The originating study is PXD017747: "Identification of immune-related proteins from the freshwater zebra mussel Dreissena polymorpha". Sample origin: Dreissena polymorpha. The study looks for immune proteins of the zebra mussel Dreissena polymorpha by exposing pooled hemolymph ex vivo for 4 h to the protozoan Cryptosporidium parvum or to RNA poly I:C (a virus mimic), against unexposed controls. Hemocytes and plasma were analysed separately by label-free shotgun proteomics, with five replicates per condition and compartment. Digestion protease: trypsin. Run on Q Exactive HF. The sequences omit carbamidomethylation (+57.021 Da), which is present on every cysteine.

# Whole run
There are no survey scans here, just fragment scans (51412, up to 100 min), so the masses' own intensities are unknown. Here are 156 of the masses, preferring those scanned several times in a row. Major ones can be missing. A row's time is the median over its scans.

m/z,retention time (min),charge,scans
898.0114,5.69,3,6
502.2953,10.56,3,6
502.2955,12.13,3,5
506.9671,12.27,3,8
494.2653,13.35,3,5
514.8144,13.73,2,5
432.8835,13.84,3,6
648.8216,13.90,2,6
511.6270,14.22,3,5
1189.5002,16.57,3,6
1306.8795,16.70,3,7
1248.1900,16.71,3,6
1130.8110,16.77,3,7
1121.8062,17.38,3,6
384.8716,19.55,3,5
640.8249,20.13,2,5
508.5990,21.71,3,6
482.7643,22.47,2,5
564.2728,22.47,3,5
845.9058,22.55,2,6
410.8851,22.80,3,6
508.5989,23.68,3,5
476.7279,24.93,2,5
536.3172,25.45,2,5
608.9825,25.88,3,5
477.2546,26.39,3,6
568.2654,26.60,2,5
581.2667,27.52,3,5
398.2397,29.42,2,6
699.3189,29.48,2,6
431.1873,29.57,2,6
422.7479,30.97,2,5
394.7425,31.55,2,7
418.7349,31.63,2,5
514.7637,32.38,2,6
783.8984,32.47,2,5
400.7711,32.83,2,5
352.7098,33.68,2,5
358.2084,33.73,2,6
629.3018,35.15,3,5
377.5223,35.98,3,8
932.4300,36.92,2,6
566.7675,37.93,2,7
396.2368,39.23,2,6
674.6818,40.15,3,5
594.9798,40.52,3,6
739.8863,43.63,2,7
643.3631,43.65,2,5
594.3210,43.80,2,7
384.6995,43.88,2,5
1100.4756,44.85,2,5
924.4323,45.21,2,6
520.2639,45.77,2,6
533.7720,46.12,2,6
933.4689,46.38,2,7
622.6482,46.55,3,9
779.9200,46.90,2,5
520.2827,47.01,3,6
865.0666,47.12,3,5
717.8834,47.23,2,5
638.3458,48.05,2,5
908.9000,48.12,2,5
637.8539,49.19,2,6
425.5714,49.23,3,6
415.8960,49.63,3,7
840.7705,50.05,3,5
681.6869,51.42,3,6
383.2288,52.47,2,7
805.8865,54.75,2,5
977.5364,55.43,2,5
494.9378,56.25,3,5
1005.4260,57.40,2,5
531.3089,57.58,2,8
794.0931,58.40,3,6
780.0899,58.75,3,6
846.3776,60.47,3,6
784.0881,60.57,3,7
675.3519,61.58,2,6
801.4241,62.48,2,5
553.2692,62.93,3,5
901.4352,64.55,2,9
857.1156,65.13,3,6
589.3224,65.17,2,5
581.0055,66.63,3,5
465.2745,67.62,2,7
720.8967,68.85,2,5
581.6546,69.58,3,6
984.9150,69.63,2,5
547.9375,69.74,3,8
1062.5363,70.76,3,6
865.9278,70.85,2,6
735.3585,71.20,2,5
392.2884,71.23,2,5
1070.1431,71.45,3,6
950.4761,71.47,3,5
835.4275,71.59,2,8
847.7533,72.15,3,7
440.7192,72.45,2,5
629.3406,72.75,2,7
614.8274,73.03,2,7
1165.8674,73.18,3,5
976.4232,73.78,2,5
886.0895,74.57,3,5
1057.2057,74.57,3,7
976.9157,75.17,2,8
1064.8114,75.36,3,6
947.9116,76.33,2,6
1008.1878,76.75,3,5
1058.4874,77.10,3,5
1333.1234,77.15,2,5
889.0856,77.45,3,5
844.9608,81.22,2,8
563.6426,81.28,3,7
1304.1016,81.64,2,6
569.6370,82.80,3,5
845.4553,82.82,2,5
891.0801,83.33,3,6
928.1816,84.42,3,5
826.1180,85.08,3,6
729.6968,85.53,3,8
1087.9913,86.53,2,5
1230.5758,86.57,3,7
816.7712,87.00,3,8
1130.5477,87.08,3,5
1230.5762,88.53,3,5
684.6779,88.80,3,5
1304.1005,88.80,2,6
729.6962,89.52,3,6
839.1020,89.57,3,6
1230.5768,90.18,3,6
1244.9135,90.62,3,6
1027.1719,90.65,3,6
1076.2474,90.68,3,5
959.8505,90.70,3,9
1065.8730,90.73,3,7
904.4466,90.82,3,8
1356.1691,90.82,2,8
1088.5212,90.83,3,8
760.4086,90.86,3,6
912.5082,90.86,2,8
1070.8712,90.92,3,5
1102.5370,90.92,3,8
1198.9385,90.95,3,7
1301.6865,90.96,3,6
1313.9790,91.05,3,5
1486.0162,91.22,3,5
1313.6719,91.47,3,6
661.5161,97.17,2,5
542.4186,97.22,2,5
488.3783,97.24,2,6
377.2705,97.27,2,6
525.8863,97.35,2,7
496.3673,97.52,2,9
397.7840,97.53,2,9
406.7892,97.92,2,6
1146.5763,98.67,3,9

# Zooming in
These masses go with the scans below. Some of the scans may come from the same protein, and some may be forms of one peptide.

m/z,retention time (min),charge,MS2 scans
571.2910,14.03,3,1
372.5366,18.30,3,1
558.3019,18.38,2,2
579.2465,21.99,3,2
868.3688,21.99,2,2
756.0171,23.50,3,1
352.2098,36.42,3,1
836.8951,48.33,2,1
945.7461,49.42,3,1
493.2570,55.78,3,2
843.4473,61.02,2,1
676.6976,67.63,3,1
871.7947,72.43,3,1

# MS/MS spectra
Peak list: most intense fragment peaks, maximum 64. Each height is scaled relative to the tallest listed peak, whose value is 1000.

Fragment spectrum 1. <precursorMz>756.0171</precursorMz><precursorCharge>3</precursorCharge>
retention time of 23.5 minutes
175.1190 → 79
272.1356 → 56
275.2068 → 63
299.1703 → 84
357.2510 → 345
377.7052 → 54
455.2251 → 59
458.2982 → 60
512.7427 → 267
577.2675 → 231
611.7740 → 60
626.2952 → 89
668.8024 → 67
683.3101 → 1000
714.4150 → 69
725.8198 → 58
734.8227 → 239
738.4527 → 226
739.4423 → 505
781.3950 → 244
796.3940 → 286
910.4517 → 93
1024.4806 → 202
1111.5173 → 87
Marked peaks: 683.3101 y6+, 796.3940 y7+, 512.7427 b9++, 781.3950 b7+, 734.8227 b13++, 577.2675 b10++, 1024.4806 b9+, 626.2952 y5+, 1111.5173 y10+, 175.1190 y1+, 668.8024 b12-H2O++, 611.7740 b11-H2O++, 455.2251 b8++, 725.8198 b13-H2O++, 272.1356 y2-NH3+
Peptide: TSLARDHQDESNNIGSSYNR selected as M+2, 90%
Protein: PDZ and LIM domain protein Zasp (DPMN_030917, A0A9D4RIS3)

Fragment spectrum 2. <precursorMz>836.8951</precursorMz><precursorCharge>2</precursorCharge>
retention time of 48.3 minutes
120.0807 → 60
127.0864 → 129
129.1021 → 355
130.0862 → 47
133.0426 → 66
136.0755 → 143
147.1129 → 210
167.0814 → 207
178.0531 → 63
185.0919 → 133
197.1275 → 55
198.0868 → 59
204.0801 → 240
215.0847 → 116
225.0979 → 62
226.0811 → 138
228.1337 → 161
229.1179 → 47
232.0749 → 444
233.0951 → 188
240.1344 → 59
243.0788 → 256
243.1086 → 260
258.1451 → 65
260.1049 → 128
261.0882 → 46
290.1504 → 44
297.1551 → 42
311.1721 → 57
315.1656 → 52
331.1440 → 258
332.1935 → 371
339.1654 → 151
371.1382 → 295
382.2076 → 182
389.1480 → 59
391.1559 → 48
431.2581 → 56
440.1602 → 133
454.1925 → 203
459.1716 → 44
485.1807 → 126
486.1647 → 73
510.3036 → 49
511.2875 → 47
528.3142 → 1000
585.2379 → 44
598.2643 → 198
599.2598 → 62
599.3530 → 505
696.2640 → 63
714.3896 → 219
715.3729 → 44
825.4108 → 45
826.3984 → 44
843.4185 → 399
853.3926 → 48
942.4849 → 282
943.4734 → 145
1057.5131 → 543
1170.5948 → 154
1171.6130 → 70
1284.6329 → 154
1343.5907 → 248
Marked peaks: 528.3142 y5+, 1057.5131 y10+, 599.3530 y6+, 843.4185 y8+, 332.1935 y3+, 129.1021 y1-H2O+, 371.1382 b3-H2O+, 942.4849 y9+, 243.1086 int QN, 243.0788 b2-H2O+, 714.3896 y7+, 147.1129 y1+, 598.2643 b5-H2O+, 233.0951 a2+, 382.2076 int PVGQ, 228.1337 int NL, 1170.5948 y11+, 1284.6329 y12+, 260.1049 int MQ, 485.1807 b4-H2O+, 486.1647 b4-NH3+, 258.1451 y2-NH3+, 599.2598 b5-NH3+, 389.1480 b3+, 431.2581 y4+, 197.1275 int PV, 315.1656 y3-NH3+, 130.0862 y1-NH3+, 511.2875 y5-NH3+, 229.1179 int LD, 261.0882 b2+, 825.4108 y8-H2O+, 459.1716 int DVED, 826.3984 y8-NH3+
Peptide: EMQNLDVEDAPVGQK, 99%
Protein: PDZ and LIM domain protein Zasp (DPMN_030917, A0A9D4RIS3)

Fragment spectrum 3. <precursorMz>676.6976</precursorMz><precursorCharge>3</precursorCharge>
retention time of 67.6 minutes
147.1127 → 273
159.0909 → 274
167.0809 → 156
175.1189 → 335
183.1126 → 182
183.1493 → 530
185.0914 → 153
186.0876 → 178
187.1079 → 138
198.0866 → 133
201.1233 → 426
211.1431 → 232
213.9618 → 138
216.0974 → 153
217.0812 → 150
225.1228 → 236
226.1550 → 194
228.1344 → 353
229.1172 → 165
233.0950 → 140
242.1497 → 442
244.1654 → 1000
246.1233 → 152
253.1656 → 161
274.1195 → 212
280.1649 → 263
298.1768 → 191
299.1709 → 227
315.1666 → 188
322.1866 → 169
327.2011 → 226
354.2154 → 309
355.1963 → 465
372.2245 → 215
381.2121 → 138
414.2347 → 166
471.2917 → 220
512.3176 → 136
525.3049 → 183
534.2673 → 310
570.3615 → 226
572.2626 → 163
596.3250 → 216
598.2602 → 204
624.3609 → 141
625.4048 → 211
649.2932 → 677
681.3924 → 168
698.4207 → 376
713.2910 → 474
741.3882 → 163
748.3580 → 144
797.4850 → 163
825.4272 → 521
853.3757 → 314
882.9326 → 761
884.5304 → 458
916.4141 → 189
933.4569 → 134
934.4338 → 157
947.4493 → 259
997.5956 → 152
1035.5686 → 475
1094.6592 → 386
Marked peaks: 244.1654 y2+, 355.1963 y3-NH3+, 884.5304 y8+, 242.1497 b2+, 1094.6592 y10+, 698.4207 y6+, 354.2154 y3-H2O+, 147.1127 y1+, 280.1649 int PLS-H2O, 225.1228 b2-NH3+, 299.1709 b3+, 327.2011 int VQV, 570.3615 y5+, 471.2917 y4+, 372.2245 y3+, 226.1550 y2-H2O+, 298.1768 int PLS, 916.4141 b9-H2O+, 315.1666 int SVQ, 525.3049 int PLSVQ, 681.3924 y6-NH3+, 414.2347 int SVQV, 797.4850 y7+, 572.2626 b6+, 934.4338 b9+, 216.0974 int GGT, 997.5956 y9+, 198.0866 int GGT-H2O
Peptide: LQGGTDFNTPLSVQVVQPK, 99%
Protein: PDZ and LIM domain protein Zasp (DPMN_030917, A0A9D4RIS3)

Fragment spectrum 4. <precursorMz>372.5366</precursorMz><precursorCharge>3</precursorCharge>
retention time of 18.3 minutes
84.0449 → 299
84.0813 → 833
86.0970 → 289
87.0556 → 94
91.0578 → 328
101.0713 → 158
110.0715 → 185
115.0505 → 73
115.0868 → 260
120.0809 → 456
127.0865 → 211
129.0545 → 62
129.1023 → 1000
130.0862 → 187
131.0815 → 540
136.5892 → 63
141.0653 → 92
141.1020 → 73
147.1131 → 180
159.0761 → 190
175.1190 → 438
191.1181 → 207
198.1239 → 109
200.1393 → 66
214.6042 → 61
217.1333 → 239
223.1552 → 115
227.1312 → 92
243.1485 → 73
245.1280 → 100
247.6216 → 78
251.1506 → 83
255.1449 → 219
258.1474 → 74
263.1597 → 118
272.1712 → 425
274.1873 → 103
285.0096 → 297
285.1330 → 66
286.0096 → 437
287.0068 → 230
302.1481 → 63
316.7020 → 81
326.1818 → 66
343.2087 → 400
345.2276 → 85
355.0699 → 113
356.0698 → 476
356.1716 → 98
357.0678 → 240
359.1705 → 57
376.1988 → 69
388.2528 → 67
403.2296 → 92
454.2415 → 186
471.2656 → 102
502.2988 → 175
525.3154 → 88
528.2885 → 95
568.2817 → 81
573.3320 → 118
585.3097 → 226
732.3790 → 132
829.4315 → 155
Marked peaks: 84.0813 imm. K-NH3, 131.0815 a2+, 120.0809 imm. F, 175.1190 y1+, 272.1712 y2+, 343.2087 y3+, 84.0449 imm. Q-NH3, 585.3097 y6+, 255.1449 y2-NH3+, 159.0761 b2+, 454.2415 y4-NH3+, 101.0713 imm. Q, 829.4315 y8+, 732.3790 y7+, 471.2656 y4+, 528.2885 y5+, 141.0653 b2-H2O+, 568.2817 y6-NH3+, 326.1818 y3-NH3+, 302.1481 int PFG, 136.5892 y2++, 359.1705 int PFGG
Peptide: SAKPFGGQAPR, 99%
Protein: PDZ and LIM domain protein Zasp (DPMN_030917, A0A9D4RIS3)

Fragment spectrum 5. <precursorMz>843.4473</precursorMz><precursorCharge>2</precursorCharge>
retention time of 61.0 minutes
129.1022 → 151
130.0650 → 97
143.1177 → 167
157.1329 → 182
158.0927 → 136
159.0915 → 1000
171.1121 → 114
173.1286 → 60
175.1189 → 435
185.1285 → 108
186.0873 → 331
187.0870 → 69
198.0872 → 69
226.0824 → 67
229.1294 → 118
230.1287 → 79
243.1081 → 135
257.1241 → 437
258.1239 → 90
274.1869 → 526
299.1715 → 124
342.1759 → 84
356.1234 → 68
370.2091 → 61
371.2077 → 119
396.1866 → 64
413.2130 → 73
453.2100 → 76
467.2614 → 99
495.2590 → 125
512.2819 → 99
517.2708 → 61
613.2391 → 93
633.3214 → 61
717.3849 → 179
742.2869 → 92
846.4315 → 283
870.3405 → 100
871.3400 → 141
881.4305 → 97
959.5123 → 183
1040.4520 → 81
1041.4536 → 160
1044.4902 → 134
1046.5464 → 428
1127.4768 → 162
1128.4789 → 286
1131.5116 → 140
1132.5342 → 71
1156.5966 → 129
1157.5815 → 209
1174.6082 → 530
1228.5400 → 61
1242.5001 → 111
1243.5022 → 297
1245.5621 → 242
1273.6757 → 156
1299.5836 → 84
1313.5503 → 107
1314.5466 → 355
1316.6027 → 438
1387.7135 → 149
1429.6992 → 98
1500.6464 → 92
Marked peaks: 1174.6082 y10+, 274.1869 y2+, 175.1189 y1+, 1046.5464 y9+, 846.4315 y7+, 1157.5815 y10-NH3+, 959.5123 y8+, 717.3849 y6+, 143.1177 a2+, 1273.6757 y11+, 1387.7135 y12+, 158.0927 y1-NH3+, 1156.5966 y10-H2O+, 495.2590 b5-NH3+, 299.1715 b3+, 371.2077 y3-H2O+, 171.1121 b2+, 512.2819 b5+, 342.1759 int QNV, 413.2130 b4+, 396.1866 b4-NH3+, 517.2708 y4+
Peptide: GLQNVQSIESLQDVR, 99%
Protein: PDZ and LIM domain protein Zasp (DPMN_030917, A0A9D4RIS3)
Apparently also in the isolation window: NAAIANSYFTCAINR (2+), giving 186.0873 b2+, 257.1241 b3+, 370.2091 b4+, 881.4305 y7+, 1044.4902 y8+, 1245.5621 y10+, 1316.6027 y11+

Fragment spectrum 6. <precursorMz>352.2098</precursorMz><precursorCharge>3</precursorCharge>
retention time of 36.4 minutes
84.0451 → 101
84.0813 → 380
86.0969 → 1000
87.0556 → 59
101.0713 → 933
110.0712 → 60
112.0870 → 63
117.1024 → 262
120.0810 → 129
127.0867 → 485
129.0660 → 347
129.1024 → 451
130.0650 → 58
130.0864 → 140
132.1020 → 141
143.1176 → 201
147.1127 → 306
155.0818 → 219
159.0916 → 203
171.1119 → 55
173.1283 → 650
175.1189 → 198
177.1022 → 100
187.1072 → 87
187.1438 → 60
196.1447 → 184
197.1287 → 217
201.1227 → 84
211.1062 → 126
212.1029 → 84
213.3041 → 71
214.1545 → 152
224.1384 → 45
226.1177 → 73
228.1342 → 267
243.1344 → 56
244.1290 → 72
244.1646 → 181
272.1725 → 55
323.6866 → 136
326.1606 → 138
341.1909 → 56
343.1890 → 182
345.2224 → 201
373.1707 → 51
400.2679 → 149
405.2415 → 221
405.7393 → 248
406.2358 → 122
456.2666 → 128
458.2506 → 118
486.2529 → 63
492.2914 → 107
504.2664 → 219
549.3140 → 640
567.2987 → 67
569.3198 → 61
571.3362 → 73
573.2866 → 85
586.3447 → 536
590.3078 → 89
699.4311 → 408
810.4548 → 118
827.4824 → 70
Marked peaks: 86.0969 imm. L/I, 101.0713 a2+, 586.3447 y4+, 129.1024 y1-H2O+, 699.4311 y5+, 84.0813 imm. K-NH3, 129.0660 b2+, 147.1127 y1+, 228.1342 b3+, 405.7393 y6-NH3++, 159.0916 imm. W, 143.1176 int AV-CO, 343.1890 int WR, 244.1646 y2+, 400.2679 y3+, 130.0864 y1-NH3+, 406.2358 b7++, 810.4548 y6-NH3+, 84.0451 imm. Q-NH3, 827.4824 y6+, 112.0870 imm. R-NH3, 569.3198 y4-NH3+, 171.1119 int AV
Peptide: GAVQIWRPK, 99%
Protein: PDZ and LIM domain protein Zasp (DPMN_030917, A0A9D4RIS3)
Apparently also in the isolation window: GPGFGIR (2+), giving 155.0818 b2+, 175.1189 y1+, 212.1029 b3+, 345.2224 y3+, 492.2914 y4+, 549.3140 y5+

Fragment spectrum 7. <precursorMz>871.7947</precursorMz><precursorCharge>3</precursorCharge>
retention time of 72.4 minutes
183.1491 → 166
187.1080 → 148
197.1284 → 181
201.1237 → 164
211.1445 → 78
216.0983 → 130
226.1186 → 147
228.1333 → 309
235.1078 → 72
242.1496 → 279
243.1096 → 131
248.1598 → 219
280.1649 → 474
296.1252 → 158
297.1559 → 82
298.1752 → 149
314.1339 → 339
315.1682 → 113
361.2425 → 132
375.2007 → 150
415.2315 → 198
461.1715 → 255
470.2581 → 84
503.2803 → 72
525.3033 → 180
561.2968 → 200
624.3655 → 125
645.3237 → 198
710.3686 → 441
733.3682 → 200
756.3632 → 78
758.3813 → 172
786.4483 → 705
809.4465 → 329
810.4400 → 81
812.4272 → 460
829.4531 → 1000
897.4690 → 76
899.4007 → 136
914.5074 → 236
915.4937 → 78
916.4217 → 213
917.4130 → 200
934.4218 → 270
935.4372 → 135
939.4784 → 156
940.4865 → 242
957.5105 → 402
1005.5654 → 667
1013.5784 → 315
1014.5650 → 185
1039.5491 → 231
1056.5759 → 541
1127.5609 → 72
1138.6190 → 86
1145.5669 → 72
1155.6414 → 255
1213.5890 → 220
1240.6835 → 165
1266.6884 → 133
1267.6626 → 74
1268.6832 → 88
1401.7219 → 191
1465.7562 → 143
Marked peaks: 829.4531 y7+, 1056.5759 y9+, 280.1649 int PLS-H2O, 812.4272 y7-NH3+, 957.5105 y8+, 242.1496 b2+, 934.4218 b9+, 1155.6414 y10+, 940.4865 y8-NH3+, 1039.5491 y9-NH3+, 1213.5890 b12-H2O+, 916.4217 b9-H2O+, 917.4130 b9-NH3+, 561.2968 y5+, 415.2315 y7++, 525.3033 int PLSVQ, 375.2007 y3+, 298.1752 int PLS, 1266.6884 y11-NH3+, 243.1096 int QGG, 216.0983 int GGT, 315.1682 int SVQ, 1138.6190 y10-NH3+, 470.2581 y8-H2O++, 297.1559 int SVQ-H2O
Peptide: LQGGTDFNTPLSVQVVQPK[+43.0058]SVAER, 40%
Protein: PDZ and LIM domain protein Zasp (DPMN_030917, A0A9D4RIS3), if the peptide is right

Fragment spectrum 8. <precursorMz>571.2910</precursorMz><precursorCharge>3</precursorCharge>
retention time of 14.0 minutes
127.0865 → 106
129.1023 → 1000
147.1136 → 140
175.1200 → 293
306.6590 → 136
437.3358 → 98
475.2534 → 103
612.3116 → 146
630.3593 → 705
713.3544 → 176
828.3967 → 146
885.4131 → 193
Marked peaks: 129.1023 y1-H2O+, 885.4131 b8+, 713.3544 y6+, 828.3967 b7+, 612.3116 b5+, 147.1136 y1+, 306.6590 b5++, 475.2534 y4+
Peptide: INNRNTDGLTHEQAK selected as M+1, 90%
Protein: PDZ and LIM domain protein Zasp (DPMN_030917, A0A9D4RIS3)

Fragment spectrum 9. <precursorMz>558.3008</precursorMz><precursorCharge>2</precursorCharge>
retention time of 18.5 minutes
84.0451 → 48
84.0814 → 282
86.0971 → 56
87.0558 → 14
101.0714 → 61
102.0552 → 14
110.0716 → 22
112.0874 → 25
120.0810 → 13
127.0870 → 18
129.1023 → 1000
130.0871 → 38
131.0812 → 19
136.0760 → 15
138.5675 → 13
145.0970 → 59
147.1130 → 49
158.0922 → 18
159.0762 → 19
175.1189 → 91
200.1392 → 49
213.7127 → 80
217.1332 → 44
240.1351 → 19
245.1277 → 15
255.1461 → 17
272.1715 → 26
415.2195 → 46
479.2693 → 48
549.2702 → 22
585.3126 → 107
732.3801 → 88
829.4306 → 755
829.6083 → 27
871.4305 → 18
The same neutral mass as scan 4, in a different charge state and at about the same time. Recurring here: scan 4's b2+, y1+, y2+, y6+, y7+ and y8+.
Marked peaks: 829.4306 y8+, 84.0814 imm. K-NH3, 585.3126 y6+, 175.1189 y1+, 732.3801 y7+, 101.0714 imm. Q, 84.0451 imm. Q-NH3, 479.2693 y9++, 415.2195 y8++, 272.1715 y2+, 112.0874 imm. R-NH3, 131.0812 a2+, 159.0762 b2+, 158.0922 y1-NH3+, 255.1461 y2-NH3+, 120.0810 imm. F
Peptide: SAKPFGGQAPR, 99%
Protein: PDZ and LIM domain protein Zasp (DPMN_030917, A0A9D4RIS3)

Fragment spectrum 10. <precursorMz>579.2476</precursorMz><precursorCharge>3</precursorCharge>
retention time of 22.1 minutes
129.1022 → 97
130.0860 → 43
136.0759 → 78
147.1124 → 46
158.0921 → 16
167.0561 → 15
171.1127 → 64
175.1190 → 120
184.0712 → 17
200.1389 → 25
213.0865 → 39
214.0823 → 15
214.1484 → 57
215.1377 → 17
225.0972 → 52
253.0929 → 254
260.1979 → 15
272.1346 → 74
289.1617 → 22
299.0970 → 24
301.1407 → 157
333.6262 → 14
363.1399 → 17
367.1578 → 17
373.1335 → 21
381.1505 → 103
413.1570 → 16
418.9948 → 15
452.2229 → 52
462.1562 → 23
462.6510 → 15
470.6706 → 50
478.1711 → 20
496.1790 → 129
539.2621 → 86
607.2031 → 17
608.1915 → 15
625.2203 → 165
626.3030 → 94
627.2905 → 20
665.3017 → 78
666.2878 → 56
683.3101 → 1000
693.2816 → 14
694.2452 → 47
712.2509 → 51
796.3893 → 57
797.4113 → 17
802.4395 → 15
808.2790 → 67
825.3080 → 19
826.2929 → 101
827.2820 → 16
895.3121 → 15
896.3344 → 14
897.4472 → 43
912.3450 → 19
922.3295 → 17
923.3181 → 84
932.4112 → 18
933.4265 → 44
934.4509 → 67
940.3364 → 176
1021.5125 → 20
Marked peaks: 683.3101 y6+, 253.0929 b2+, 940.3364 b8+, 625.2203 b5+, 496.1790 b4+, 175.1190 y1+, 381.1505 b3+, 826.2929 b7+, 539.2621 y4+, 923.3181 b8-NH3+, 665.3017 y6-H2O+, 136.0759 imm. Y, 272.1346 y2-NH3+, 808.2790 b7-H2O+, 171.1127 int IG, 796.3893 y7+, 666.2878 y6-NH3+, 225.0972 a2+, 452.2229 y3+, 712.2509 b6+, 470.6706 b8++, 694.2452 b6-H2O+, 462.1562 b8-NH3++, 289.1617 y2+, 373.1335 int QDE, 478.1711 b4-H2O+, 912.3450 a8+, 363.1399 b3-H2O+, 922.3295 b8-H2O+, 607.2031 b5-H2O+, 158.0921 y1-NH3+, 608.1915 b5-NH3+
Peptide: DHQDESNNIGSSYNR, 99%
Protein: PDZ and LIM domain protein Zasp (DPMN_030917, A0A9D4RIS3)

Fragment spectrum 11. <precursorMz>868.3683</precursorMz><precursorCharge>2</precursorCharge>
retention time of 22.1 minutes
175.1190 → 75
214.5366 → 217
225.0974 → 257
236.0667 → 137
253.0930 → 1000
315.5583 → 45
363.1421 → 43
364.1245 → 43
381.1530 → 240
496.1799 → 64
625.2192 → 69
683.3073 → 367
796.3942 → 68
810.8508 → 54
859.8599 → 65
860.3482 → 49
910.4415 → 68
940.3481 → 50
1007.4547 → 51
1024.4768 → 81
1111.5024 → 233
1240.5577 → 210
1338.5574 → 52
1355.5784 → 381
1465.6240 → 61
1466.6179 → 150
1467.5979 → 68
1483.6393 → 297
The same neutral mass as scan 10, at another charge and at about the same time. Shared peaks include that scan's b2+, b3+, b4+, b5+, b8+, y1+, y6+ and y7+.
Marked peaks: 253.0930 b2+, 1355.5784 y12+, 683.3073 y6+, 1483.6393 y13+, 225.0974 a2+, 381.1530 b3+, 1111.5024 y10+, 1240.5577 y11+, 1466.6179 y13-NH3+, 1024.4768 y9+, 175.1190 y1+, 625.2192 b5+, 910.4415 y8+, 796.3942 y7+, 859.8599 parent-NH3++, 496.1799 b4+, 1465.6240 y13-H2O+, 810.8508 y14++, 1338.5574 y12-NH3+, 1007.4547 y9-NH3+, 940.3481 b8+, 363.1421 b3-H2O+, 364.1245 b3-NH3+
Peptide: DHQDESNNIGSSYNR, 99%
Protein: PDZ and LIM domain protein Zasp (DPMN_030917, A0A9D4RIS3)

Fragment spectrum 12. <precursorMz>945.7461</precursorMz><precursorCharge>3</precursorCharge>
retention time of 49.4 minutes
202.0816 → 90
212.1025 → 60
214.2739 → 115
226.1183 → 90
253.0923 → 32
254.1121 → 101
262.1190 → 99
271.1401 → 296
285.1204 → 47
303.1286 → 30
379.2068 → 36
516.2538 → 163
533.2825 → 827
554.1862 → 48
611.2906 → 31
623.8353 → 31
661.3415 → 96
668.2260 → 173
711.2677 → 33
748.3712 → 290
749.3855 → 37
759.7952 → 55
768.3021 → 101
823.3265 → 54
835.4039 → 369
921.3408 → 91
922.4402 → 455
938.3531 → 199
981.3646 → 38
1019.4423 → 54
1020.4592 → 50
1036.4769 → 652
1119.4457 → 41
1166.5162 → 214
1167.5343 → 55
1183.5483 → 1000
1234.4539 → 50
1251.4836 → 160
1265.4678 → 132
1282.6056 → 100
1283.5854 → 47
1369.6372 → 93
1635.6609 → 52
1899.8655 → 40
Marked peaks: 1183.5483 y11+, 533.2825 y5+, 1036.4769 y10+, 922.4402 y9+, 835.4039 y8+, 271.1401 b3+, 748.3712 y7+, 1166.5162 y11-NH3+, 938.3531 b9+, 516.2538 y5-NH3+, 1251.4836 b12+, 768.3021 b15-H2O++, 254.1121 b3-NH3+, 1282.6056 y12+, 262.1190 int FN, 661.3415 y6+, 1369.6372 y13+, 921.3408 b9-NH3+, 226.1183 int QP, 202.0816 int NS, 212.1025 int PGG, 1019.4423 y10-NH3+, 823.3265 b8+, 1635.6609 b16-NH3+, 1234.4539 b12-NH3+, 285.1204 int TNS-H2O, 1119.4457 b11-NH3+, 379.2068 y3+, 253.0923 int HD, 303.1286 int TNS
Peptide: NGVNGDEHDPTDTNSVFNSSSQPGGFR, 99%
Protein: PDZ and LIM domain protein Zasp (DPMN_030917, A0A9D4RIS3)

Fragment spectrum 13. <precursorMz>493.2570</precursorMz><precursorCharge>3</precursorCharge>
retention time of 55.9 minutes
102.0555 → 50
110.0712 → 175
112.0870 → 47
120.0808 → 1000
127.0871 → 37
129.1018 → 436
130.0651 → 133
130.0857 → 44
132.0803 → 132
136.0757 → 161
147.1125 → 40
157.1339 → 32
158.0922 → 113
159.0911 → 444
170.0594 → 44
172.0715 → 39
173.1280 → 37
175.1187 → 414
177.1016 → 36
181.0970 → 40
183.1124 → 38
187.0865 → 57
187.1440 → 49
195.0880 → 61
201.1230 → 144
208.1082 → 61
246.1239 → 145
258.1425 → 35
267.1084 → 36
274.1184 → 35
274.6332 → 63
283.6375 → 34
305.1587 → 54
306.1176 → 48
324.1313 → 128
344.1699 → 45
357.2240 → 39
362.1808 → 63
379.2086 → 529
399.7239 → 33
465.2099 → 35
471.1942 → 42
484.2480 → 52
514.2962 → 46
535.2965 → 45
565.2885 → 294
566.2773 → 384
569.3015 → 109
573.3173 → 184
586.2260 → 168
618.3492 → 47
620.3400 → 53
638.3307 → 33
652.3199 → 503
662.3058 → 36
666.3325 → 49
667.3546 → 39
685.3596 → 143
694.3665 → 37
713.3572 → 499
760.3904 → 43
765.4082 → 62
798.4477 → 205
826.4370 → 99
Marked peaks: 120.0808 imm. F, 379.2086 y3+, 652.3199 y5+, 713.3572 b7+, 159.0911 imm. W, 175.1187 y1+, 565.2885 y4+, 798.4477 a8+, 246.1239 int SW-CO, 201.1230 b2+, 685.3596 a7+, 158.0922 y1-NH3+, 569.3015 b5+, 826.4370 b8+, 362.1808 y3-NH3+, 274.6332 y4-NH3++, 765.4082 y6+, 305.1587 y2-NH3+, 112.0870 imm. R-NH3, 357.2240 b3+, 183.1124 b2-H2O+, 173.1280 a2+, 274.1184 int SW, 258.1425 int SGL, 638.3307 b6-H2O+
Peptide: LSRPDSGLSWGFR, 99%
Protein: PDZ and LIM domain protein Zasp (DPMN_030917, A0A9D4RIS3)

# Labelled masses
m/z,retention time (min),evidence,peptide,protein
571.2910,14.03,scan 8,INNRNTDGLTHEQAK selected as M+1,PDZ and LIM domain protein Zasp (A0A9D4RIS3)
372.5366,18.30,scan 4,SAKPFGGQAPR,PDZ and LIM domain protein Zasp (A0A9D4RIS3)
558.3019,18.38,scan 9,SAKPFGGQAPR,PDZ and LIM domain protein Zasp (A0A9D4RIS3)
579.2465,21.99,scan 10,DHQDESNNIGSSYNR,PDZ and LIM domain protein Zasp (A0A9D4RIS3)
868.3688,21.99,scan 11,DHQDESNNIGSSYNR,PDZ and LIM domain protein Zasp (A0A9D4RIS3)
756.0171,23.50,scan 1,TSLARDHQDESNNIGSSYNR selected as M+2,PDZ and LIM domain protein Zasp (A0A9D4RIS3)
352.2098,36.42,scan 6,GAVQIWRPK,PDZ and LIM domain protein Zasp (A0A9D4RIS3)
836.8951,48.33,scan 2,EMQNLDVEDAPVGQK,PDZ and LIM domain protein Zasp (A0A9D4RIS3)
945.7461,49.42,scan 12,NGVNGDEHDPTDTNSVFNSSSQPGGFR,PDZ and LIM domain protein Zasp (A0A9D4RIS3)
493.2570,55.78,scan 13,LSRPDSGLSWGFR,PDZ and LIM domain protein Zasp (A0A9D4RIS3)
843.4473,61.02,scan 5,GLQNVQSIESLQDVR,PDZ and LIM domain protein Zasp (A0A9D4RIS3)
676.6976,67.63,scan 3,LQGGTDFNTPLSVQVVQPK,PDZ and LIM domain protein Zasp (A0A9D4RIS3)
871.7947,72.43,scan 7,LQGGTDFNTPLSVQVVQPK[+43.0058]SVAER (only a guess),"PDZ and LIM domain protein Zasp (A0A9D4RIS3), if the peptide is right"

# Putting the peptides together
- Scans 1, 2, 3, 4, 5, 6, 8, 9, 10, 11, 12 and 13: 10 peptides of PDZ and LIM domain protein Zasp (DPMN_030917, A0A9D4RIS3). These scans cover residues 13-44, 61-75, 92-100, 130-160, 227-241 and 293-334 of its 427 residues. Scan 7 may belong here too.